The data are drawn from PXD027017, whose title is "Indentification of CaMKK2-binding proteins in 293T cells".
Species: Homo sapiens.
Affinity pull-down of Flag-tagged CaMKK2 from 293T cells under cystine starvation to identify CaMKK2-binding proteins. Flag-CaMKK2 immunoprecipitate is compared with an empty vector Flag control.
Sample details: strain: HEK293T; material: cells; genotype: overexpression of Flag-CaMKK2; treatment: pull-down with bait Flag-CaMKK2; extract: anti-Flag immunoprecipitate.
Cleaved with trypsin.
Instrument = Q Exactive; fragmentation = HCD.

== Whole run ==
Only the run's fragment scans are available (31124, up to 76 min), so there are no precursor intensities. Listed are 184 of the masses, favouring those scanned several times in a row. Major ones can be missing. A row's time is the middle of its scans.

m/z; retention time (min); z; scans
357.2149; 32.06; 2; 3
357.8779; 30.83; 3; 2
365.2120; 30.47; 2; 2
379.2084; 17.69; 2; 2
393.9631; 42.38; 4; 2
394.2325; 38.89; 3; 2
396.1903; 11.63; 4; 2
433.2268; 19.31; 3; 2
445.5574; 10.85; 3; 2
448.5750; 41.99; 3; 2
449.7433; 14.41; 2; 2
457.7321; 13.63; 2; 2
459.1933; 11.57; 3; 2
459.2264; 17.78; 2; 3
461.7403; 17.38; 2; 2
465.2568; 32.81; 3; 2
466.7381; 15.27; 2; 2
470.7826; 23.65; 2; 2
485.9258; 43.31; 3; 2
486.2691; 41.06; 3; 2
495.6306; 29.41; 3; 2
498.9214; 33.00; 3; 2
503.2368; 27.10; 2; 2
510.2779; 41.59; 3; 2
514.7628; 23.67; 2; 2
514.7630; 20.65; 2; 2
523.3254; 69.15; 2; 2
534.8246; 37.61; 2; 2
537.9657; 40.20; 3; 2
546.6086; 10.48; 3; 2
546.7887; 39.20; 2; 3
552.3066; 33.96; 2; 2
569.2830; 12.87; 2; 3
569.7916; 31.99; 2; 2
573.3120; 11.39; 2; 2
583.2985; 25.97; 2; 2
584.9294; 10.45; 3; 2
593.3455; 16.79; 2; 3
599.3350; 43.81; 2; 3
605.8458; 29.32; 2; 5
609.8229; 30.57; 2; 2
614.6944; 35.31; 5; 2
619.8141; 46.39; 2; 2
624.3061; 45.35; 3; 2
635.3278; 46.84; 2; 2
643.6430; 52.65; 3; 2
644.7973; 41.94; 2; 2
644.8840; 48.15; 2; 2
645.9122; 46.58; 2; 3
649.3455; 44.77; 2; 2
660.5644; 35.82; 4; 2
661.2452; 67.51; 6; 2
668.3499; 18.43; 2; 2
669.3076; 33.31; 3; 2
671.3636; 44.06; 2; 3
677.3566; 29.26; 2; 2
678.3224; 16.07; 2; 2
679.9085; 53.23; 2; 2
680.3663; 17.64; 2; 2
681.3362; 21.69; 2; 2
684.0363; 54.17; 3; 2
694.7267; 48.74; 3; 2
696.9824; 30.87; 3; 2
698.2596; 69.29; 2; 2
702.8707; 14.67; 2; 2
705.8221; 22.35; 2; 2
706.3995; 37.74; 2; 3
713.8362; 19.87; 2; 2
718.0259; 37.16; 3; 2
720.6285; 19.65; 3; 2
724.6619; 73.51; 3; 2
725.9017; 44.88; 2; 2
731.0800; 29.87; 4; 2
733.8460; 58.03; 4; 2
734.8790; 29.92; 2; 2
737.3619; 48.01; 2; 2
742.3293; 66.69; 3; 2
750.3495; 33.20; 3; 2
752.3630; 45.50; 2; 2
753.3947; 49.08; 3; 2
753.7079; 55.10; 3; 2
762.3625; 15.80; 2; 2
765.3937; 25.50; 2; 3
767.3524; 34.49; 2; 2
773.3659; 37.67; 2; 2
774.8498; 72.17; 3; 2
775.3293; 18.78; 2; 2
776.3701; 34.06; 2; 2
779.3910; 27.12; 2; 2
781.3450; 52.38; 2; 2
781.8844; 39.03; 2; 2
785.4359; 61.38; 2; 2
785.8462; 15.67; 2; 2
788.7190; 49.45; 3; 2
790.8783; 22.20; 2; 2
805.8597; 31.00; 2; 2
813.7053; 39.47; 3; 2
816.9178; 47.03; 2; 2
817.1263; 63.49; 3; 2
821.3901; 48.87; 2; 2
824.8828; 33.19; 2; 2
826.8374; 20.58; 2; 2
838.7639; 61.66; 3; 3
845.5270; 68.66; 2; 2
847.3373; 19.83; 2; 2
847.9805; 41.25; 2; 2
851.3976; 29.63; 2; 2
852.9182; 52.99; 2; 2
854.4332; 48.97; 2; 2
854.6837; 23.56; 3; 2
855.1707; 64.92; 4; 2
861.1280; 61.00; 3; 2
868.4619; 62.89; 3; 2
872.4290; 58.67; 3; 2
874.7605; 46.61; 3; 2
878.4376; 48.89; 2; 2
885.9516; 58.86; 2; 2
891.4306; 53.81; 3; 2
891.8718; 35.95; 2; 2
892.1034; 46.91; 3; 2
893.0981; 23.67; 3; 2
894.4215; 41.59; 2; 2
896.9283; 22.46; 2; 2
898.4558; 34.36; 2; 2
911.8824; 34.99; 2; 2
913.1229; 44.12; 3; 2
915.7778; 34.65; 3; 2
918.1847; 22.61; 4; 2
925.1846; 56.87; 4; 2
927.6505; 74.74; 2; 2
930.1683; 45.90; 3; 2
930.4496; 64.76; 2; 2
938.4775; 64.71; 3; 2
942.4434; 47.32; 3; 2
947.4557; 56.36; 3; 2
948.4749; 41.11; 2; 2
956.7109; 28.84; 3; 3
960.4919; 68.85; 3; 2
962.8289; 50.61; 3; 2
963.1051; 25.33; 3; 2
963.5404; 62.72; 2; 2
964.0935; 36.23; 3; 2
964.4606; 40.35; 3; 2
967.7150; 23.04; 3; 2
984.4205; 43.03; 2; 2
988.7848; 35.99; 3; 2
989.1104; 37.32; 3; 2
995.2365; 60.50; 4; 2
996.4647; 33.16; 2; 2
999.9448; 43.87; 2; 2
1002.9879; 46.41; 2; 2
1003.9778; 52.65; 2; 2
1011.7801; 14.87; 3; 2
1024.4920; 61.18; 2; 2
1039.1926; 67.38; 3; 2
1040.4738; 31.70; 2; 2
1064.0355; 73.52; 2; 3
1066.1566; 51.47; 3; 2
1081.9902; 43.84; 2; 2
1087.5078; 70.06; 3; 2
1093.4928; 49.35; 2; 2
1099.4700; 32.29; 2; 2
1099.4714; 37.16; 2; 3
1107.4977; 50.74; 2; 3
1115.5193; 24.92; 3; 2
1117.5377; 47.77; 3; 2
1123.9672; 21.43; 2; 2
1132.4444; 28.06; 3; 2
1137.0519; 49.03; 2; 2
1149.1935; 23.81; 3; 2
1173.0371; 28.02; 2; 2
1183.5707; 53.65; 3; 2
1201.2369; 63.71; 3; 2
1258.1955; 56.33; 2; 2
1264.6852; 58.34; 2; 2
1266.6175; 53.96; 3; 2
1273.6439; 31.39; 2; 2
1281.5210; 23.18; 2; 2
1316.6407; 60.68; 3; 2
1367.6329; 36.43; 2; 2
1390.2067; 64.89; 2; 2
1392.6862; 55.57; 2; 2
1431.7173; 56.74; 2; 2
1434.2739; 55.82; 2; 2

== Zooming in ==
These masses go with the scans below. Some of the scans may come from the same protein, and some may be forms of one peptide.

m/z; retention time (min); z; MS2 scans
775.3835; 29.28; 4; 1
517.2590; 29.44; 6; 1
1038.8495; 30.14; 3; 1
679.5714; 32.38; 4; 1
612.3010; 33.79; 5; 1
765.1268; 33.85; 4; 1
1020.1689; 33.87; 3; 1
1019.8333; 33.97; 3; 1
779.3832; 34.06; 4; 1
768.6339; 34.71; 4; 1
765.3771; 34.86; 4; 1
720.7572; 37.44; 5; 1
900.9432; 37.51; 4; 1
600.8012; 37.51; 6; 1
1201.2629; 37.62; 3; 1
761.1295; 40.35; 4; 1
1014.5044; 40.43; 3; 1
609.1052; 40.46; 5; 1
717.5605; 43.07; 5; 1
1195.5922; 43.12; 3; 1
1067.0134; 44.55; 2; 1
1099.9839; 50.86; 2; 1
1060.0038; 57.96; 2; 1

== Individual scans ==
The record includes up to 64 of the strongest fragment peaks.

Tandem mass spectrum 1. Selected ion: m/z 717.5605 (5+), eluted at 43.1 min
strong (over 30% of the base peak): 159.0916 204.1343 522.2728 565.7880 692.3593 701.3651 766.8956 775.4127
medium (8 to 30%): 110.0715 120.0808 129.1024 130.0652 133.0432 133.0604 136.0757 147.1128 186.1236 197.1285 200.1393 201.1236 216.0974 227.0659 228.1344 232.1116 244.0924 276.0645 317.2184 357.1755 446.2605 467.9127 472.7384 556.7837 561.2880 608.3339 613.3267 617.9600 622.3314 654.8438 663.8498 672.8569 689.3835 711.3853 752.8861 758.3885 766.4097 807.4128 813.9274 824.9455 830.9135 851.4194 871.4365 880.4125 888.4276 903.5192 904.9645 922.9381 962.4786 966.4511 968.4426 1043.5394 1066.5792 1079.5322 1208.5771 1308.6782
Assignment: RPTVESHHVSITGMQDC[+57.0215]VQLNQYTLKDEIGK - 99%
Matched peaks: 147.1128 (y1+); 204.1343 (y2+); 317.2184 (y3+); 446.2605 (y4+); 561.2880 (y5+); 689.3835 (y6+); 903.5192 (y8+); 1066.5792 (y9+); 1308.6782 (y11+); 654.8438 (y11++); 711.3853 (y12++); 775.4127 (y13++); 824.9455 (y14++); 904.9645 (y15++); 962.4786 (y16++); 807.4128 (b7+); 472.7384 (b8++); 1043.5394 (b9+); 522.2728 (b9++); 565.7880 (b10++); 622.3314 (b11++); 672.8569 (b12++); 701.3651 (b13++); 467.9127 (b13+++); 830.9135 (b15++); 888.4276 (b16++); 968.4426 (b17++); 129.1024 (y1-H2O+); 186.1236 (y2-H2O+); 766.4097 (y13-H2O++); 556.7837 (b10-H2O++); 613.3267 (b11-H2O++); 663.8498 (b12-H2O++); 692.3593 (b13-H2O++); 200.1393 (internal VQ-CO); 201.1236 (internal TV); 216.0974 (internal QD-CO); 228.1344 (internal VQ); 244.0924 (internal QD); 276.0645 (internal DC[+57.0215]); 110.0715 (immonium H); 133.0432 (immonium C(cam)); 136.0757 (immonium Y)

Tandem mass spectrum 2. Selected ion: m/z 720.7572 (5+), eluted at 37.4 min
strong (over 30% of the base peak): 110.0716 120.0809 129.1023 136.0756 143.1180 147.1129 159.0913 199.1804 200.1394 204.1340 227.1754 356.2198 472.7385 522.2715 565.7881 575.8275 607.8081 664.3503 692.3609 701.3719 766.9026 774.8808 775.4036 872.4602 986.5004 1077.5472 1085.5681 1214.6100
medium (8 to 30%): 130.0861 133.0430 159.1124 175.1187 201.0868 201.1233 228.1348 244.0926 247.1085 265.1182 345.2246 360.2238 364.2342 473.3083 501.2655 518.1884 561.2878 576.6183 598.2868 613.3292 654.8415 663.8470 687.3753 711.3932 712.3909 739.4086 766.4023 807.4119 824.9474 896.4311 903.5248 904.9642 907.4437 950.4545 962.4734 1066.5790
Relative to scan 1, the neutral mass is about 15.98 Da heavier. Recurring here: that scan's y8+, y9+, y11++, y12++, y13++, y14++, y15++ and y16++. Moved by the same mass, divided by the ion's charge: scan 1's b16++ to 896.4311.
Assignment: RPTVESHHVSITGM[+15.9949]QDC[+57.0215]VQLNQYTLKDEIGK - 99%
Matched peaks: 147.1129 (y1+); 204.1340 (y2+); 159.1124 (y3++); 561.2878 (y5+); 903.5248 (y8+); 1066.5790 (y9+); 654.8415 (y11++); 711.3932 (y12++); 775.4036 (y13++); 824.9474 (y14++); 904.9642 (y15++); 962.4734 (y16++); 807.4119 (b7+); 472.7385 (b8++); 522.2715 (b9++); 565.7881 (b10++); 701.3719 (b13++); 774.8808 (b14++); 896.4311 (b16++); 129.1023 (y1-H2O+); 130.0861 (y1-NH3+); 766.4023 (y13-H2O++); 766.9026 (y13-NH3++); 613.3292 (b11-H2O++); 663.8470 (b12-H2O++); 664.3503 (b12-NH3++); 692.3609 (b13-H2O++); 200.1394 (internal VQ-CO); 201.1233 (internal TV); 228.1348 (internal VQ); 244.0926 (internal QD); 247.1085 (internal YT-H2O); 265.1182 (internal YT); 110.0716 (immonium H); 133.0430 (immonium C(cam)); 136.0756 (immonium Y)

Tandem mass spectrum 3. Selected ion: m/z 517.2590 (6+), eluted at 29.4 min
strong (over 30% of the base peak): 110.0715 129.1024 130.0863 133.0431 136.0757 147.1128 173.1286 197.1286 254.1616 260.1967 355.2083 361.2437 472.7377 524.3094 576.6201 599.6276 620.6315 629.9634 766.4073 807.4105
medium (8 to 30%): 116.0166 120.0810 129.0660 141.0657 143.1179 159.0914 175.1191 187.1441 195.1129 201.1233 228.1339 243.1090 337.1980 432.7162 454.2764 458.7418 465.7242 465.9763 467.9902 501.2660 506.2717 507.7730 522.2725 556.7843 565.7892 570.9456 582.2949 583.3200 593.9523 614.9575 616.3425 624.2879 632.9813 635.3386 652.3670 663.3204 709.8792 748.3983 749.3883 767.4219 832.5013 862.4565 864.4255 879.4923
Assignment: unknown

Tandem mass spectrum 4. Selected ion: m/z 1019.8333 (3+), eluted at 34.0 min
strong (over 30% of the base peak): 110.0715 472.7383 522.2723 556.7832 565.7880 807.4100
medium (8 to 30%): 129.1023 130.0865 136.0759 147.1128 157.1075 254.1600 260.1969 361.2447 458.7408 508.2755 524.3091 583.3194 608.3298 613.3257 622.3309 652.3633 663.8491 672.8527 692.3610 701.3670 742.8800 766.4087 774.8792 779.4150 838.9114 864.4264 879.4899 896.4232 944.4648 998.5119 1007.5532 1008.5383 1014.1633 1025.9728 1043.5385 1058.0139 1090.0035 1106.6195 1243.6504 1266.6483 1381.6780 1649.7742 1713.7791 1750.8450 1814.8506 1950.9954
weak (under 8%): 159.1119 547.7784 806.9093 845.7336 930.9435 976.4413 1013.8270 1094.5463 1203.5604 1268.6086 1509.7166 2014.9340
Against scan 2, the neutral mass is about 542.27 Da lighter. Shared peaks include that scan's b7+, b8++, b9++, b10++, b13++, b14++, b16++ and y1+. Moved by the same mass: that scan's y8+ to 361.2447 (y3+ here), y9+ to 524.3091 (y4+ here).
Assignment: RPTVESHHVSITGM[+15.9949]QDC[+57.0215]VQLNQYTLK - 99%
Matched peaks: 147.1128 (y1+); 260.1969 (y2+); 361.2447 (y3+); 524.3091 (y4+); 652.3633 (y5+); 766.4087 (y6+); 879.4899 (y7+); 1007.5532 (y8+); 1106.6195 (y9+); 1266.6483 (y10+); 1381.6780 (y11+); 1713.7791 (y14+); 1814.8506 (y15+); 254.1600 (b2+); 583.3194 (b5+); 807.4100 (b7+); 944.4648 (b8+); 472.7383 (b8++); 1043.5385 (b9+); 522.2723 (b9++); 565.7880 (b10++); 1243.6504 (b11+); 622.3309 (b11++); 672.8527 (b12++); 701.3670 (b13++); 774.8792 (b14++); 838.9114 (b15++); 896.4232 (b16++); 976.4413 (b17++); 1025.9728 (b18++); 1090.0035 (b19++); 1203.5604 (b21++); 129.1023 (y1-H2O+); 130.0865 (y1-NH3+); 1750.8450 (y15-CH4SO+); 556.7832 (b10-H2O++); 613.3257 (b11-H2O++); 663.8491 (b12-H2O++); 692.3610 (b13-H2O++); 779.4150 (a7+); 1013.8270 (precursor-H2O+++); 1014.1633 (precursor-NH3+++); 110.0715 (immonium H); 136.0759 (immonium Y)

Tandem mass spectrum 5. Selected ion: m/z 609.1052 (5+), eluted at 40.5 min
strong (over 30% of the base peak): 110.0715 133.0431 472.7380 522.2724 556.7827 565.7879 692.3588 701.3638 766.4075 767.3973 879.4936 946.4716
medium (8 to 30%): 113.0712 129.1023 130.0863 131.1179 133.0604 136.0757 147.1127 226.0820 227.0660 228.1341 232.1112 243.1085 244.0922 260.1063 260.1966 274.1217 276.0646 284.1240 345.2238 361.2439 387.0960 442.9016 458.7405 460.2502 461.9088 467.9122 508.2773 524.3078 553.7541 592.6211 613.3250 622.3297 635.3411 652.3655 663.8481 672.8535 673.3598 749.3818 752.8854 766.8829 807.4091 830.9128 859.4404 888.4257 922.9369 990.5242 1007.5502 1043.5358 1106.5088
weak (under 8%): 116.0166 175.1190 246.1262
Relative to scan 4, the neutral mass is about 15.99 Da lighter. The peaks in common include scan 4's y1+, y2+, y3+, y4+, y5+, y6+, y7+ and y8+. Shifted by that mass, divided by the ion's charge: scan 4's b14++ to 766.8829, b15++ to 830.9128, b16++ to 888.4257.
Assignment: RPTVESHHVSITGMQDC[+57.0215]VQLNQYTLK - 99%
Matched peaks: 147.1127 (y1+); 260.1966 (y2+); 361.2439 (y3+); 524.3078 (y4+); 652.3655 (y5+); 766.4075 (y6+); 879.4936 (y7+); 1007.5502 (y8+); 807.4091 (b7+); 472.7380 (b8++); 1043.5358 (b9+); 522.2724 (b9++); 565.7879 (b10++); 622.3297 (b11++); 672.8535 (b12++); 701.3638 (b13++); 467.9122 (b13+++); 766.8829 (b14++); 830.9128 (b15++); 888.4257 (b16++); 592.6211 (b16+++); 129.1023 (y1-H2O+); 130.0863 (y1-NH3+); 635.3411 (y5-NH3+); 749.3818 (y6-NH3+); 990.5242 (y8-NH3+); 556.7827 (b10-H2O++); 613.3250 (b11-H2O++); 663.8481 (b12-H2O++); 692.3588 (b13-H2O++); 228.1341 (internal VQ); 232.1112 (internal MQ-CO); 243.1085 (internal NQ); 244.0922 (internal QD); 260.1063 (internal MQ); 276.0646 (internal DC[+57.0215]); 110.0715 (immonium H); 133.0431 (immonium C(cam)); 136.0757 (immonium Y)

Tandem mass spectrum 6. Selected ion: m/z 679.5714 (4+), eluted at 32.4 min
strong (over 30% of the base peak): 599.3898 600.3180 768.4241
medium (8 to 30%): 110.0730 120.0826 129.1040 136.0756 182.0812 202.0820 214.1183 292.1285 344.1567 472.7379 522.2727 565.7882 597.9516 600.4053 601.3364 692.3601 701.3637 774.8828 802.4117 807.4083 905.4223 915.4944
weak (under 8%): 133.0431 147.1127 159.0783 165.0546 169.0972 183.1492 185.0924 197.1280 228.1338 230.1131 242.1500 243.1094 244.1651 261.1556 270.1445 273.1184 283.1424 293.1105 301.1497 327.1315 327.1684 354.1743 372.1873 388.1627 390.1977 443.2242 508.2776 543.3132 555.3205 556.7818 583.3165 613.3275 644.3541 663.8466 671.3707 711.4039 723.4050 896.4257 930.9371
Relative to scan 4, this peptide measures about 342.22 Da lighter. Shared peaks include scan 4's b5+, b7+, b8++, b9++, b10++, b13++, b14++ and b16++. Shifted by that mass: scan 4's y4+ to 182.0812 (y1+ here).
Assignment: RPTVESHHVSITGM[+15.9949]QDC[+57.0215]VQLNQY - 90%
Matched peaks: 182.0812 (y1+); 583.3165 (b5+); 807.4083 (b7+); 472.7379 (b8++); 522.2727 (b9++); 565.7882 (b10++); 701.3637 (b13++); 774.8828 (b14++); 896.4257 (b16++); 597.9516 (b16+++); 292.1285 (y2-H2O+); 293.1105 (y2-NH3+); 327.1684 (b6-NH3++); 556.7818 (b10-H2O++); 613.3275 (b11-H2O++); 663.8466 (b12-H2O++); 692.3601 (b13-H2O++); 555.3205 (a5+); 388.1627 (internal C[+57.0215]VQ); 110.0730 (immonium H); 133.0431 (immonium C(cam)); 136.0756 (immonium Y)

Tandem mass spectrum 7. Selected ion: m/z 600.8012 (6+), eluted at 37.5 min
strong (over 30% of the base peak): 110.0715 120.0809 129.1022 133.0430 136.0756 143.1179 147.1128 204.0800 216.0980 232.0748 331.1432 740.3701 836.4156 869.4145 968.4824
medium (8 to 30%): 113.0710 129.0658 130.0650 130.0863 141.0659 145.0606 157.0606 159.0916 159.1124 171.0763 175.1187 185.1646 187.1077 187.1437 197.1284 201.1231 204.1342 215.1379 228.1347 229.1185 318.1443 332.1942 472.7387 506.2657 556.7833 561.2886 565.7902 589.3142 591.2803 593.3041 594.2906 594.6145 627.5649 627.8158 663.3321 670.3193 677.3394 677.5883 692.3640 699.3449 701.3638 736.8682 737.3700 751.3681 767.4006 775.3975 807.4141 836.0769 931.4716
The same neutral mass as scan 2, in a different charge state and at about the same time. Shared peaks include that scan's b7+, b8++, b10++, b13++, y1+, y2+, y3++ and y5+.
Assignment: RPTVESHHVSITGM[+15.9949]QDC[+57.0215]VQLNQYTLKDEIGK - 90%
Matched peaks: 147.1128 (y1+); 204.1342 (y2+); 159.1124 (y3++); 561.2886 (y5+); 807.4141 (b7+); 472.7387 (b8++); 565.7902 (b10++); 701.3638 (b13++); 129.1022 (y1-H2O+); 130.0863 (y1-NH3+); 187.1077 (y2-NH3+); 589.3142 (y10-NH3++); 556.7833 (b10-H2O++); 692.3640 (b13-H2O++); 110.0715 (immonium H); 133.0430 (immonium C(cam)); 136.0756 (immonium Y)

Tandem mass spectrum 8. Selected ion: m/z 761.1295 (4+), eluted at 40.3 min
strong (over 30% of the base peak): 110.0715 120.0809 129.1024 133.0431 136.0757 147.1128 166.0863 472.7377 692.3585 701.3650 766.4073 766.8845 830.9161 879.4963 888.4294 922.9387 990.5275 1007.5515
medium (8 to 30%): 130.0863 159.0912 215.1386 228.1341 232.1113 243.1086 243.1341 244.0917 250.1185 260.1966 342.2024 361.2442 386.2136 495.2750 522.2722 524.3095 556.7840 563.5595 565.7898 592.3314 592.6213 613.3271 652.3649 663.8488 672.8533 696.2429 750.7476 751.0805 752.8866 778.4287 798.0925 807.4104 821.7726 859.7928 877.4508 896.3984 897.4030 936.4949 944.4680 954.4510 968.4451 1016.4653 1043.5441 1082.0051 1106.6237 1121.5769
Same neutral mass as scan 5, in a different charge state and at about the same time. Shared peaks include that scan's y1+, y2+, y3+, y4+, y5+, y6+, y7+ and y8+.
Assignment: RPTVESHHVSITGMQDC[+57.0215]VQLNQYTLK - 99%
Matched peaks: 147.1128 (y1+); 260.1966 (y2+); 361.2442 (y3+); 524.3095 (y4+); 652.3649 (y5+); 766.4073 (y6+); 879.4963 (y7+); 1007.5515 (y8+); 1106.6237 (y9+); 807.4104 (b7+); 944.4680 (b8+); 472.7377 (b8++); 1043.5441 (b9+); 522.2722 (b9++); 565.7898 (b10++); 672.8533 (b12++); 701.3650 (b13++); 766.8845 (b14++); 830.9161 (b15++); 888.4294 (b16++); 592.6213 (b16+++); 968.4451 (b17++); 1082.0051 (b19++); 129.1024 (y1-H2O+); 130.0863 (y1-NH3+); 990.5275 (y8-NH3+); 495.2750 (y8-H2O++); 556.7840 (b10-H2O++); 613.3271 (b11-H2O++); 663.8488 (b12-H2O++); 692.3585 (b13-H2O++); 215.1386 (internal IT); 228.1341 (internal VQ); 243.1086 (internal NQ); 244.0917 (internal QD); 110.0715 (immonium H); 133.0431 (immonium C(cam)); 136.0757 (immonium Y)

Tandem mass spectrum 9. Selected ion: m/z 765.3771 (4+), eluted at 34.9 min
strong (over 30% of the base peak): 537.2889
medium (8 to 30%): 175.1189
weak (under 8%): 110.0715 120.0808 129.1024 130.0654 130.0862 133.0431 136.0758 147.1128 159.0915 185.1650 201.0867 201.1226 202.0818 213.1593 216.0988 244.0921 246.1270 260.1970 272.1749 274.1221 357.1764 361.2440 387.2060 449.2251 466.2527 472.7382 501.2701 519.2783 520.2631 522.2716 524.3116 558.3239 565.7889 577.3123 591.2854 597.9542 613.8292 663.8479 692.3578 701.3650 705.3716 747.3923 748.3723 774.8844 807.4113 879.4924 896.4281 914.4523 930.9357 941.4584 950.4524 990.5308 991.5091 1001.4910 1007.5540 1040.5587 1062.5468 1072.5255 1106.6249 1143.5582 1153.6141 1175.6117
Assignment: RPTVESHHVSITGM[+15.9949]QDC[+57.0215]VQLNQYTLK picked at isotope +1 - 98%
Matched peaks: 147.1128 (y1+); 260.1970 (y2+); 361.2440 (y3+); 524.3116 (y4+); 879.4924 (y7+); 1007.5540 (y8+); 1106.6249 (y9+); 807.4113 (b7+); 472.7382 (b8++); 522.2716 (b9++); 565.7889 (b10++); 701.3650 (b13++); 774.8844 (b14++); 896.4281 (b16++); 597.9542 (b16+++); 129.1024 (y1-H2O+); 130.0862 (y1-NH3+); 990.5308 (y8-NH3+); 663.8479 (b12-H2O++); 692.3578 (b13-H2O++); 110.0715 (immonium H); 133.0431 (immonium C(cam)); 136.0758 (immonium Y)

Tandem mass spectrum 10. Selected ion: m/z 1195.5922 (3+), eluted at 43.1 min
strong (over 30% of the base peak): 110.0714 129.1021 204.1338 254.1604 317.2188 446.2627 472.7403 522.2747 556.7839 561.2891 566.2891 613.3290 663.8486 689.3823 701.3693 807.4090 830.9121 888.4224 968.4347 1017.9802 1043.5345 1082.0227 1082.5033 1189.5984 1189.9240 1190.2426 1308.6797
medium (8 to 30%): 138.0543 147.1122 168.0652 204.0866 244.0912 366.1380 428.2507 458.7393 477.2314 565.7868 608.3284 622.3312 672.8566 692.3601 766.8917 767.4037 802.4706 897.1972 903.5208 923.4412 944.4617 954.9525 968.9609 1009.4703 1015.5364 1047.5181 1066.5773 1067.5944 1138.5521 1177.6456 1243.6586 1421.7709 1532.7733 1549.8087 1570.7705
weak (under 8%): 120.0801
Assignment: RPTVESHHVSITGMQDC[+57.0215]VQLNQYTLKDEIGK picked at isotope +1 - 98%
Matched peaks: 147.1122 (y1+); 204.1338 (y2+); 317.2188 (y3+); 446.2627 (y4+); 561.2891 (y5+); 689.3823 (y6+); 802.4706 (y7+); 903.5208 (y8+); 1066.5773 (y9+); 1308.6797 (y11+); 1421.7709 (y12+); 1549.8087 (y13+); 254.1604 (b2+); 807.4090 (b7+); 944.4617 (b8+); 472.7403 (b8++); 1043.5345 (b9+); 522.2747 (b9++); 565.7868 (b10++); 1243.6586 (b11+); 622.3312 (b11++); 672.8566 (b12++); 701.3693 (b13++); 1532.7733 (b14+); 766.8917 (b14++); 830.9121 (b15++); 888.4224 (b16++); 968.4347 (b17++); 1017.9802 (b18++); 1082.0227 (b19++); 1138.5521 (b20++); 129.1021 (y1-H2O+); 428.2507 (y4-H2O+); 566.2891 (b5-NH3+); 556.7839 (b10-H2O++); 613.3290 (b11-H2O++); 663.8486 (b12-H2O++); 692.3601 (b13-H2O++); 1009.4703 (b18-NH3++); 1189.5984 (precursor-NH3+++); 244.0912 (internal QD); 110.0714 (immonium H); 1189.9240 (precursor-NH3+++ M+1)

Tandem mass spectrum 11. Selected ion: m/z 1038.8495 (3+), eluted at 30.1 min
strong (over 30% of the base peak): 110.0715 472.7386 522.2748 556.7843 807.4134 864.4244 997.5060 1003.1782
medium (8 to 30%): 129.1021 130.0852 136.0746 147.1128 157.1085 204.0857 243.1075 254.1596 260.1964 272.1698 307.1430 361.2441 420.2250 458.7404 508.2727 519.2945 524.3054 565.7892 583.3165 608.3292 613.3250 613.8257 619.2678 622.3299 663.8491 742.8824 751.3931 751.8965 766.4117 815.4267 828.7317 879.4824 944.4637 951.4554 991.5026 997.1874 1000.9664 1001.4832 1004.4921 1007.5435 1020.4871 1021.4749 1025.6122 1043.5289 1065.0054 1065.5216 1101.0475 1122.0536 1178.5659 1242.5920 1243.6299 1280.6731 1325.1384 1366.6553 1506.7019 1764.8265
Assignment: no reliable match

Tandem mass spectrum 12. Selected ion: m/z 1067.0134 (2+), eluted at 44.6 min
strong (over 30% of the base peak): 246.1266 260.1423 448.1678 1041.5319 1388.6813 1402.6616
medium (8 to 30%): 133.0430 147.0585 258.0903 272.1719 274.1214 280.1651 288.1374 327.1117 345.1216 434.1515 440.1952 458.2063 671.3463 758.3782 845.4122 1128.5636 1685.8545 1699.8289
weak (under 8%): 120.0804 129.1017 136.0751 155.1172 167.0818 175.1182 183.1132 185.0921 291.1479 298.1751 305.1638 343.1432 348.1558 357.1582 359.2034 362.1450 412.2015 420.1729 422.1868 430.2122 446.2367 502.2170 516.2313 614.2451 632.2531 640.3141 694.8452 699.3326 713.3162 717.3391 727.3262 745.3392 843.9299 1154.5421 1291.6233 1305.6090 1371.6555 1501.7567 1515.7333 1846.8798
Assignment: C[+71.0371]IC[+57.0215]PSLPYSPVSSPQSSPR - 75%
Matched peaks: 175.1182 (y1+); 272.1719 (y2+); 359.2034 (y3+); 446.2367 (y4+); 671.3463 (y6+); 758.3782 (y7+); 845.4122 (y8+); 1041.5319 (y10+); 1128.5636 (y11+); 1291.6233 (y12+); 1388.6813 (y13+); 694.8452 (y13++); 1501.7567 (y14+); 1685.8545 (y16+); 288.1374 (b2+); 448.1678 (b3+); 632.2531 (b5+); 745.3392 (b6+); 1371.6555 (y13-NH3+); 614.2451 (b5-H2O+); 727.3262 (b6-H2O+); 147.0585 (a1+); 260.1423 (a2+); 420.1729 (a3+); 717.3391 (a6+); 167.0818 (internal PS-H2O); 185.0921 (internal PS); 246.1266 (internal IC[+57.0215]-CO); 258.0903 (internal C[+57.0215]P); 274.1214 (internal IC[+57.0215]); 280.1651 (internal PSL-H2O); 298.1751 (internal PSL); 327.1117 (internal C[+57.0215]PS-H2O); 345.1216 (internal C[+57.0215]PS); 348.1558 (internal PYS); 458.2063 (internal IC[+57.0215]PS); 133.0430 (immonium C(cam)); 136.0751 (immonium Y)

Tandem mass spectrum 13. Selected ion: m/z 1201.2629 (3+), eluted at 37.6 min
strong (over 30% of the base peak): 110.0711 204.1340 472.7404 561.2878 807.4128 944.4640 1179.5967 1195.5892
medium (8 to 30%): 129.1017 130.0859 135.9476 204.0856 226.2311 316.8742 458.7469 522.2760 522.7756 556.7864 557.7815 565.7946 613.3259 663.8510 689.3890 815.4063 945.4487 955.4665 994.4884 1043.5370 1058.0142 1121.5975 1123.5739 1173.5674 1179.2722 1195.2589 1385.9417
Assignment: RPTVESHHVSITGM[+15.9949]QDC[+57.0215]VQLNQYTLKDEIGK picked at isotope +2 - 55%
Matched peaks: 204.1340 (y2+); 561.2878 (y5+); 689.3890 (y6+); 807.4128 (b7+); 944.4640 (b8+); 472.7404 (b8++); 1043.5370 (b9+); 522.2760 (b9++); 565.7946 (b10++); 129.1017 (y1-H2O+); 130.0859 (y1-NH3+); 556.7864 (b10-H2O++); 613.3259 (b11-H2O++); 663.8510 (b12-H2O++); 110.0711 (immonium H); 522.7756 (b9++ M+1)

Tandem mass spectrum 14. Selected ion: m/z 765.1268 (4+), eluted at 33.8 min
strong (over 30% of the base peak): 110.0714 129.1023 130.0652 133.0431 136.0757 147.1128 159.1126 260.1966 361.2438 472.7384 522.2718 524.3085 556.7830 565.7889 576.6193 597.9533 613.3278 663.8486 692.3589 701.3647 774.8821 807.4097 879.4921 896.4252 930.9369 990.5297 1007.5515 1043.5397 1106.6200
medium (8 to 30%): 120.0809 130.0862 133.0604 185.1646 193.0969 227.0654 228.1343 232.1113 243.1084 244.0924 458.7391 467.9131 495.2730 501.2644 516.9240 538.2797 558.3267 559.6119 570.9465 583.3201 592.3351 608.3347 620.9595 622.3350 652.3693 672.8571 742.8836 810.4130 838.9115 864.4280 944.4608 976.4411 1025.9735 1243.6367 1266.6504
Same neutral mass as scan 4, at another charge and at about the same time. Recurring here: that scan's y2+, y3+, y4+, y5+, y7+, y8+, y9+ and y10+.
Assignment: RPTVESHHVSITGM[+15.9949]QDC[+57.0215]VQLNQYTLK - 99%
Matched peaks: 147.1128 (y1+); 260.1966 (y2+); 361.2438 (y3+); 524.3085 (y4+); 652.3693 (y5+); 879.4921 (y7+); 1007.5515 (y8+); 1106.6200 (y9+); 1266.6504 (y10+); 583.3201 (b5+); 807.4097 (b7+); 944.4608 (b8+); 472.7384 (b8++); 1043.5397 (b9+); 522.2718 (b9++); 565.7889 (b10++); 622.3350 (b11++); 672.8571 (b12++); 701.3647 (b13++); 467.9131 (b13+++); 774.8821 (b14++); 516.9240 (b14+++); 838.9115 (b15++); 559.6119 (b15+++); 896.4252 (b16++); 597.9533 (b16+++); 976.4411 (b17++); 1025.9735 (b18++); 129.1023 (y1-H2O+); 130.0862 (y1-NH3+); 990.5297 (y8-NH3+); 495.2730 (y8-H2O++); 556.7830 (b10-H2O++); 613.3278 (b11-H2O++); 663.8486 (b12-H2O++); 692.3589 (b13-H2O++); 228.1343 (internal VQ); 243.1084 (internal NQ); 244.0924 (internal QD); 110.0714 (immonium H); 133.0431 (immonium C(cam)); 136.0757 (immonium Y)

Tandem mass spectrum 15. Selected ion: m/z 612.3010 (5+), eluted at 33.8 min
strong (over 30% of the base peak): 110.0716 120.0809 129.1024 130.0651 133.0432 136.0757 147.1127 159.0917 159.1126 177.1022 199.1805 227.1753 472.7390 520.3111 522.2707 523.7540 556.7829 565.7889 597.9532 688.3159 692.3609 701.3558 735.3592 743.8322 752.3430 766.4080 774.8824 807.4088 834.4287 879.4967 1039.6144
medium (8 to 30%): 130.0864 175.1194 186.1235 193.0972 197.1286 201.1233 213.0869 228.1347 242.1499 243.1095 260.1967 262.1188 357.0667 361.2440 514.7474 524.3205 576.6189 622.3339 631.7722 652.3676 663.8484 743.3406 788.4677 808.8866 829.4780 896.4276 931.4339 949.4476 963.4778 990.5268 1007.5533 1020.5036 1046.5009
The same neutral mass as scan 4, at another charge and at about the same time. Recurring here: that scan's b16++, y1+, y2+, y3+, y5+, y6+, y7+ and y8+.
Assignment: RPTVESHHVSITGM[+15.9949]QDC[+57.0215]VQLNQYTLK - 99%
Matched peaks: 147.1127 (y1+); 260.1967 (y2+); 361.2440 (y3+); 652.3676 (y5+); 766.4080 (y6+); 879.4967 (y7+); 1007.5533 (y8+); 807.4088 (b7+); 472.7390 (b8++); 522.2707 (b9++); 565.7889 (b10++); 622.3339 (b11++); 774.8824 (b14++); 896.4276 (b16++); 597.9532 (b16+++); 129.1024 (y1-H2O+); 130.0864 (y1-NH3+); 990.5268 (y8-NH3+); 556.7829 (b10-H2O++); 663.8484 (b12-H2O++); 692.3609 (b13-H2O++); 201.1233 (internal TV); 228.1347 (internal VQ); 242.1499 (internal QL); 243.1095 (internal NQ); 110.0716 (immonium H); 133.0432 (immonium C(cam)); 136.0757 (immonium Y)

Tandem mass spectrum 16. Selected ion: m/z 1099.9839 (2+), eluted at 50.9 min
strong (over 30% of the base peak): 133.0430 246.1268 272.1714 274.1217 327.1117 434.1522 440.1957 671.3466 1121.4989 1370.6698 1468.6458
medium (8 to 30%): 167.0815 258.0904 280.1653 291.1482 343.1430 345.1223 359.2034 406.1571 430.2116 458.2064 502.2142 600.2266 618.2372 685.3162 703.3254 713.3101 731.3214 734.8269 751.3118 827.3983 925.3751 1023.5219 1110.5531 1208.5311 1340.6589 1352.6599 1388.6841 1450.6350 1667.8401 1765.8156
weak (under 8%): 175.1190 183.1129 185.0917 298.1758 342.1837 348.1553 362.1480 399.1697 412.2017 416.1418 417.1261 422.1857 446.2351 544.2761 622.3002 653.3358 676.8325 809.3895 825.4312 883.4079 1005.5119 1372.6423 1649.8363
Assignment: C[+57.0215]IC[+57.0215]PSLPYSPVSS[+79.9663]PQSSPR - 85%; else C[+57.0215]IC[+57.0215]PSLPYSPVS[+79.9663]SPQSSPR - 10%
Matched peaks, taking the likeliest candidate: 175.1190 (y1+); 272.1714 (y2+); 359.2034 (y3+); 446.2351 (y4+); 671.3466 (y6+); 925.3751 (y8+); 1121.4989 (y10+); 1208.5311 (y11+); 1468.6458 (y13+); 734.8269 (y13++); 1765.8156 (y16+); 883.4079 (y16++); 274.1217 (b2+); 434.1522 (b3+); 618.2372 (b5+); 731.3214 (b6+); 653.3358 (y6-H2O+); 827.3983 (y8-H3PO4+); 1023.5219 (y10-H3PO4+); 1110.5531 (y11-H3PO4+); 1370.6698 (y13-H3PO4+); 1450.6350 (y13-H2O+); 1667.8401 (y16-H3PO4+); 416.1418 (b3-H2O+); 600.2266 (b5-H2O+); 713.3101 (b6-H2O+); 133.0430 (a1+); 246.1268 (a2+); 406.1571 (a3+); 703.3254 (a6+); 167.0815 (internal PS-H2O); 185.0917 (internal PS); 258.0904 (internal C[+57.0215]P); 280.1653 (internal PSL-H2O); 298.1758 (internal PSL); 327.1117 (internal C[+57.0215]PS-H2O); 345.1223 (internal C[+57.0215]PS); 348.1553 (internal PYS); 458.2064 (internal IC[+57.0215]PS); 544.2761 (internal PYSPV)

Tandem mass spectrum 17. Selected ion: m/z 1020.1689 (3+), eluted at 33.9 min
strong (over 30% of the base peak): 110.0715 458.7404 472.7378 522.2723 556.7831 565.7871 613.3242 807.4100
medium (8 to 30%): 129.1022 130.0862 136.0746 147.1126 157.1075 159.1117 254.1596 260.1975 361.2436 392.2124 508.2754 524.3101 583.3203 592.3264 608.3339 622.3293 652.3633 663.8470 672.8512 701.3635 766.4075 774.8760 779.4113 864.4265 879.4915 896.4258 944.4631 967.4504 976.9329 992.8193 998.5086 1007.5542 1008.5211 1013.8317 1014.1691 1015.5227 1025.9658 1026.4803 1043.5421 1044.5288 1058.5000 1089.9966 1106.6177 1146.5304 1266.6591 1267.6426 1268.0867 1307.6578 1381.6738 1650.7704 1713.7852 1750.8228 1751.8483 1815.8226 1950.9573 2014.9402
Assignment: RPTVESHHVSITGM[+15.9949]QDC[+57.0215]VQLNQYTLK picked at isotope +1 - 99%
Matched peaks: 147.1126 (y1+); 260.1975 (y2+); 361.2436 (y3+); 524.3101 (y4+); 652.3633 (y5+); 766.4075 (y6+); 879.4915 (y7+); 1007.5542 (y8+); 1106.6177 (y9+); 1266.6591 (y10+); 1381.6738 (y11+); 1713.7852 (y14+); 2014.9402 (y17+); 254.1596 (b2+); 583.3203 (b5+); 807.4100 (b7+); 944.4631 (b8+); 472.7378 (b8++); 1043.5421 (b9+); 522.2723 (b9++); 565.7871 (b10++); 622.3293 (b11++); 672.8512 (b12++); 701.3635 (b13++); 774.8760 (b14++); 896.4258 (b16++); 1025.9658 (b18++); 1089.9966 (b19++); 1146.5304 (b20++); 129.1022 (y1-H2O+); 130.0862 (y1-NH3+); 1950.9573 (y17-CH4SO+); 556.7831 (b10-H2O++); 613.3242 (b11-H2O++); 663.8470 (b12-H2O++); 779.4113 (a7+); 1013.8317 (precursor-H2O+++); 1014.1691 (precursor-NH3+++); 110.0715 (immonium H); 136.0746 (immonium Y)

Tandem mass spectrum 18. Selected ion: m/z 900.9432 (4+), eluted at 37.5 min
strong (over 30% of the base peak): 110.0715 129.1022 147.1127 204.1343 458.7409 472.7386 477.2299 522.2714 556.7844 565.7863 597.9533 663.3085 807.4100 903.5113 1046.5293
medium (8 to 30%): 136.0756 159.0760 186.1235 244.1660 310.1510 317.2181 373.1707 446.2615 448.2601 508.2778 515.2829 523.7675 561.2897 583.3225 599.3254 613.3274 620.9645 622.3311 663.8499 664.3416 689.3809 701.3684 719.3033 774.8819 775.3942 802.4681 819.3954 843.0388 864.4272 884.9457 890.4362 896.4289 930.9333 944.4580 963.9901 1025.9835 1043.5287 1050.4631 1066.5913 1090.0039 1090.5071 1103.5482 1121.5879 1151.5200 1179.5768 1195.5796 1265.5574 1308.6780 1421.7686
Assignment: RPTVESHHVSITGM[+15.9949]QDC[+57.0215]VQLNQYTLKDEIGK picked at isotope +1 - 95%
Matched peaks: 147.1127 (y1+); 204.1343 (y2+); 317.2181 (y3+); 446.2615 (y4+); 561.2897 (y5+); 689.3809 (y6+); 802.4681 (y7+); 903.5113 (y8+); 1066.5913 (y9+); 1308.6780 (y11+); 1421.7686 (y12+); 583.3225 (b5+); 807.4100 (b7+); 944.4580 (b8+); 472.7386 (b8++); 1043.5287 (b9+); 522.2714 (b9++); 565.7863 (b10++); 622.3311 (b11++); 701.3684 (b13++); 774.8819 (b14++); 896.4289 (b16++); 597.9533 (b16+++); 1025.9835 (b18++); 1090.0039 (b19++); 129.1022 (y1-H2O+); 186.1235 (y2-H2O+); 556.7844 (b10-H2O++); 613.3274 (b11-H2O++); 663.8499 (b12-H2O++); 664.3416 (b12-NH3++); 159.0760 (internal TG); 373.1707 (internal KDE); 110.0715 (immonium H); 136.0756 (immonium Y); 1090.5071 (b19++ M+1)

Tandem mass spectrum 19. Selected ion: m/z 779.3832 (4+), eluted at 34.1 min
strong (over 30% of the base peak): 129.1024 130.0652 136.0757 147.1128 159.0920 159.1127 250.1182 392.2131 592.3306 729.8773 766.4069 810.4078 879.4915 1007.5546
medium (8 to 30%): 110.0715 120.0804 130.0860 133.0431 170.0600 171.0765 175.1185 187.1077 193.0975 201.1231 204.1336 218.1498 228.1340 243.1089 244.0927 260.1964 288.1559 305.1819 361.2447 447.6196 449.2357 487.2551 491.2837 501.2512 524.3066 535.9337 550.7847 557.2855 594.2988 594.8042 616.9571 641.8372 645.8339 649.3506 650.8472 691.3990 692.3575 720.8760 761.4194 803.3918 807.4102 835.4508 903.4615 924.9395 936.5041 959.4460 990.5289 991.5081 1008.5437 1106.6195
Against scan 14, this peptide measures about 57.03 Da heavier. Recurring here: scan 14's b7+, y1+, y2+, y3+, y4+, y7+, y8+ and y9+. Moved by the same mass, divided by the ion's charge: that scan's b8++ to 501.2512, b9++ to 550.7847, b10++ to 594.2988, b11++ to 650.8472, b13++ to 729.8773.
Assignment: RPTVESHH[+57.0215]VSITGM[+15.9949]QDC[+57.0215]VQLNQYTLK - 65%; else RPTVESH[+57.0215]HVSITGM[+15.9949]QDC[+57.0215]VQLNQYTLK - 5%
Matched peaks, taking the likeliest candidate: 147.1128 (y1+); 260.1964 (y2+); 361.2447 (y3+); 524.3066 (y4+); 766.4069 (y6+); 879.4915 (y7+); 1007.5546 (y8+); 1106.6195 (y9+); 807.4102 (b7+); 501.2512 (b8++); 550.7847 (b9++); 594.2988 (b10++); 650.8472 (b11++); 729.8773 (b13++); 803.3918 (b14++); 535.9337 (b14+++); 924.9395 (b16++); 616.9571 (b16+++); 129.1024 (y1-H2O+); 130.0860 (y1-NH3+); 990.5289 (y8-NH3+); 641.8372 (b11-H2O++); 692.3575 (b12-H2O++); 720.8760 (b13-H2O++); 110.0715 (immonium H); 133.0431 (immonium C(cam)); 136.0757 (immonium Y); 594.8042 (b10++ M+1)

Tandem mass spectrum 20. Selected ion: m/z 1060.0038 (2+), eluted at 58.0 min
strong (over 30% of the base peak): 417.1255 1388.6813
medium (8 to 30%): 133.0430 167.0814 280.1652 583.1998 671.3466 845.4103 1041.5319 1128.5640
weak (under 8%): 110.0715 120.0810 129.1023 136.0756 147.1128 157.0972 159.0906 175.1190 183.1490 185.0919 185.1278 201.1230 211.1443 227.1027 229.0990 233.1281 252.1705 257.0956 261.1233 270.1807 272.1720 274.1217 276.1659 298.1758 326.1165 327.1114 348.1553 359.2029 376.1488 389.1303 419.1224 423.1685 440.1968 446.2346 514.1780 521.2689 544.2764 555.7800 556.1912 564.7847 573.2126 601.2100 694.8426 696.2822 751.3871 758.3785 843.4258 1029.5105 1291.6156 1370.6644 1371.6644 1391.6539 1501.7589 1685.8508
Against scan 16, this peptide measures about 79.96 Da lighter. Shared peaks include scan 16's b2+, y1+, y2+, y3+, y4+ and y6+. Moved by the same mass, divided by the ion's charge: scan 16's y8+ to 845.4103, y10+ to 1041.5319, y11+ to 1128.5640, y13+ to 1388.6813, y13++ to 694.8426.
Assignment: C[+57.0215]IC[+57.0215]PSLPYSPVSSPQSSPR - 99%
Matched peaks: 175.1190 (y1+); 272.1720 (y2+); 359.2029 (y3+); 446.2346 (y4+); 671.3466 (y6+); 758.3785 (y7+); 845.4103 (y8+); 1041.5319 (y10+); 521.2689 (y10++); 1128.5640 (y11+); 564.7847 (y11++); 1291.6156 (y12+); 1388.6813 (y13+); 694.8426 (y13++); 1501.7589 (y14+); 751.3871 (y14++); 1685.8508 (y16+); 843.4258 (y16++); 274.1217 (b2+); 555.7800 (y11-H2O++); 1370.6644 (y13-H2O+); 1371.6644 (y13-NH3+); 133.0430 (a1+); 157.0972 (internal PS-CO); 167.0814 (internal PS-H2O); 183.1490 (internal LP-CO); 185.0919 (internal PS); 201.1230 (internal SL); 211.1443 (internal LP); 233.1281 (internal PY-CO); 261.1233 (internal PY); 280.1652 (internal PSL-H2O); 298.1758 (internal PSL); 348.1553 (internal PYS); 544.2764 (internal PYSPV); 136.0756 (immonium Y)

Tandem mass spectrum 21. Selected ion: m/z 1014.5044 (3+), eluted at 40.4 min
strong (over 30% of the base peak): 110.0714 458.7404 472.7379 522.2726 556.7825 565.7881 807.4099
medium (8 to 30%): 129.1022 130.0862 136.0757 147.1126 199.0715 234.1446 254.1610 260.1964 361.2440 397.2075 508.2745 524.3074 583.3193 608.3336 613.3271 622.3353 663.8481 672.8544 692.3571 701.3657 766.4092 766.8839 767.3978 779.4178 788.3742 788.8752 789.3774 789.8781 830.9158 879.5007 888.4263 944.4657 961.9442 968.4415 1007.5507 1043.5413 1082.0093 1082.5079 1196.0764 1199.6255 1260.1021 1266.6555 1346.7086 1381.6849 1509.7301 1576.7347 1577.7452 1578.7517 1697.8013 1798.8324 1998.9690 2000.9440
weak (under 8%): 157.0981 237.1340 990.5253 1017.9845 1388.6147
The same neutral mass as scan 5, in a different charge state and at about the same time. Recurring here: that scan's b16++, y1+, y2+, y3+, y4+, y6+, y7+ and y8+.
Assignment: RPTVESHHVSITGMQDC[+57.0215]VQLNQYTLK - 99%
Matched peaks: 147.1126 (y1+); 260.1964 (y2+); 361.2440 (y3+); 524.3074 (y4+); 766.4092 (y6+); 879.5007 (y7+); 1007.5507 (y8+); 1266.6555 (y10+); 1381.6849 (y11+); 1509.7301 (y12+); 1697.8013 (y14+); 1798.8324 (y15+); 1998.9690 (y17+); 254.1610 (b2+); 583.3193 (b5+); 807.4099 (b7+); 944.4657 (b8+); 472.7379 (b8++); 1043.5413 (b9+); 522.2726 (b9++); 565.7881 (b10++); 622.3353 (b11++); 672.8544 (b12++); 701.3657 (b13++); 766.8839 (b14++); 830.9158 (b15++); 888.4263 (b16++); 968.4415 (b17++); 1017.9845 (b18++); 1082.0093 (b19++); 129.1022 (y1-H2O+); 130.0862 (y1-NH3+); 990.5253 (y8-NH3+); 237.1340 (b2-NH3+); 556.7825 (b10-H2O++); 613.3271 (b11-H2O++); 663.8481 (b12-H2O++); 692.3571 (b13-H2O++); 779.4178 (a7+); 110.0714 (immonium H); 136.0757 (immonium Y); 1082.5079 (b19++ M+1)

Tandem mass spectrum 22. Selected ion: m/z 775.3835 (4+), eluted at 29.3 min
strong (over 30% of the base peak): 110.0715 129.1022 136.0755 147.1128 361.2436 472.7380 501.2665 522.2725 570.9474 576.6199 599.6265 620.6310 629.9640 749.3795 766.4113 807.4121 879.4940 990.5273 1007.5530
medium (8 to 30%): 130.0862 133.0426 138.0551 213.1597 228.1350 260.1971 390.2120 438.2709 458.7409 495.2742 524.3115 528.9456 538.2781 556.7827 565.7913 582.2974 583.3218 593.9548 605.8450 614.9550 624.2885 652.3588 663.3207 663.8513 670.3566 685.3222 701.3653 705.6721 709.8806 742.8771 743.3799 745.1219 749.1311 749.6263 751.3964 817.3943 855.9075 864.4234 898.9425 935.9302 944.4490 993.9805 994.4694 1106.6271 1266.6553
Assignment: unidentified

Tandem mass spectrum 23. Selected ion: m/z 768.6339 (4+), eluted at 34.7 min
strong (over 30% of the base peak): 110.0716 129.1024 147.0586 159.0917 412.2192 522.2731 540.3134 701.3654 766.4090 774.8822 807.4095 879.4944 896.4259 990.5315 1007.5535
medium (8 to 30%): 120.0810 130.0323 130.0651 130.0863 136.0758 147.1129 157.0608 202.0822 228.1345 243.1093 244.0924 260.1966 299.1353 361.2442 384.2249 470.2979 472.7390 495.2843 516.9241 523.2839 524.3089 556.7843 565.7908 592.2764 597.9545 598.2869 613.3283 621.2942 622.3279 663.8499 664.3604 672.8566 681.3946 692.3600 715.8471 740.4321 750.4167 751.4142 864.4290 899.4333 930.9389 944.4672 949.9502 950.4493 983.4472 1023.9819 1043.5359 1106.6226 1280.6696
Against scan 14, the neutral mass is about 14.03 Da heavier. Shared peaks include scan 14's b16+++, y1+, y2+, y3+, y4+, y7+, y8+ and y9+. Moved by the same mass, divided by the ion's charge: that scan's b17++ to 983.4472, y10+ to 1280.6696.
Assignment: RPTVESHHVSITGM[+15.9949]QDC[+71.0371]VQLNQYTLK - 90%
Matched peaks: 147.1129 (y1+); 260.1966 (y2+); 361.2442 (y3+); 524.3089 (y4+); 766.4090 (y6+); 879.4944 (y7+); 1007.5535 (y8+); 1106.6226 (y9+); 1280.6696 (y10+); 807.4095 (b7+); 944.4672 (b8+); 472.7390 (b8++); 1043.5359 (b9+); 522.2731 (b9++); 565.7908 (b10++); 622.3279 (b11++); 672.8566 (b12++); 701.3654 (b13++); 774.8822 (b14++); 516.9241 (b14+++); 896.4259 (b16++); 597.9545 (b16+++); 983.4472 (b17++); 129.1024 (y1-H2O+); 130.0863 (y1-NH3+); 990.5315 (y8-NH3+); 556.7843 (b10-H2O++); 613.3283 (b11-H2O++); 663.8499 (b12-H2O++); 692.3600 (b13-H2O++); 1023.9819 (b18-H2O++); 228.1345 (internal VQ); 243.1093 (internal NQ); 244.0924 (internal QD); 110.0716 (immonium H); 136.0758 (immonium Y); 598.2869 (b16+++ M+1)

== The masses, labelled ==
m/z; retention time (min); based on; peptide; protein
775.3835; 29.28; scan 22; unassigned; -
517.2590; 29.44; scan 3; unassigned; -
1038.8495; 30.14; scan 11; unassigned; -
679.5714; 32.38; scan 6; RPTVESHHVSITGM[+15.9949]QDC[+57.0215]VQLNQY; CAMKK2
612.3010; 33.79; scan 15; RPTVESHHVSITGM[+15.9949]QDC[+57.0215]VQLNQYTLK; CAMKK2
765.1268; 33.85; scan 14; RPTVESHHVSITGM[+15.9949]QDC[+57.0215]VQLNQYTLK; CAMKK2
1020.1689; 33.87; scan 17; RPTVESHHVSITGM[+15.9949]QDC[+57.0215]VQLNQYTLK picked at isotope +1; CAMKK2
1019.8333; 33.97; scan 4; RPTVESHHVSITGM[+15.9949]QDC[+57.0215]VQLNQYTLK; CAMKK2
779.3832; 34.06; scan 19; RPTVESHH[+57.0215]VSITGM[+15.9949]QDC[+57.0215]VQLNQYTLK (uncertain); CAMKK2, if the peptide is right
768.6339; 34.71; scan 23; RPTVESHHVSITGM[+15.9949]QDC[+71.0371]VQLNQYTLK; CAMKK2
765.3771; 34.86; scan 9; RPTVESHHVSITGM[+15.9949]QDC[+57.0215]VQLNQYTLK picked at isotope +1; CAMKK2
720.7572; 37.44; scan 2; RPTVESHHVSITGM[+15.9949]QDC[+57.0215]VQLNQYTLKDEIGK; CAMKK2
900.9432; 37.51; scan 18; RPTVESHHVSITGM[+15.9949]QDC[+57.0215]VQLNQYTLKDEIGK picked at isotope +1; CAMKK2
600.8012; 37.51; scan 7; RPTVESHHVSITGM[+15.9949]QDC[+57.0215]VQLNQYTLKDEIGK; CAMKK2
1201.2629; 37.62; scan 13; RPTVESHHVSITGM[+15.9949]QDC[+57.0215]VQLNQYTLKDEIGK picked at isotope +2 (uncertain); CAMKK2, if the peptide is right
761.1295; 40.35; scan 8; RPTVESHHVSITGMQDC[+57.0215]VQLNQYTLK; CAMKK2
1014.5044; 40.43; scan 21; RPTVESHHVSITGMQDC[+57.0215]VQLNQYTLK; CAMKK2
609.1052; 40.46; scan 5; RPTVESHHVSITGMQDC[+57.0215]VQLNQYTLK; CAMKK2
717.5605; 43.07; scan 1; RPTVESHHVSITGMQDC[+57.0215]VQLNQYTLKDEIGK; CAMKK2
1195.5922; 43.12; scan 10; RPTVESHHVSITGMQDC[+57.0215]VQLNQYTLKDEIGK picked at isotope +1; CAMKK2
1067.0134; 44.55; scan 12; C[+71.0371]IC[+57.0215]PSLPYSPVSSPQSSPR (uncertain); CAMKK2, if the peptide is right
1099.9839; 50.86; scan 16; C[+57.0215]IC[+57.0215]PSLPYSPVSS[+79.9663]PQSSPR (site uncertain); CAMKK2
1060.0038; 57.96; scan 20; C[+57.0215]IC[+57.0215]PSLPYSPVSSPQSSPR; CAMKK2

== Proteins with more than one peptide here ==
- Scans 1, 2, 4, 5, 6, 7, 8, 9, 10, 14, 15, 16, 17, 18, 20, 21 and 23: 4 peptides of Calcium/calmodulin-dependent protein kinase kinase 2 (CAMKK2, Q96RR4). These scans cover residues 121-139 and 143-173 of its 588 residues. Scans 12, 13 and 19 may belong here too.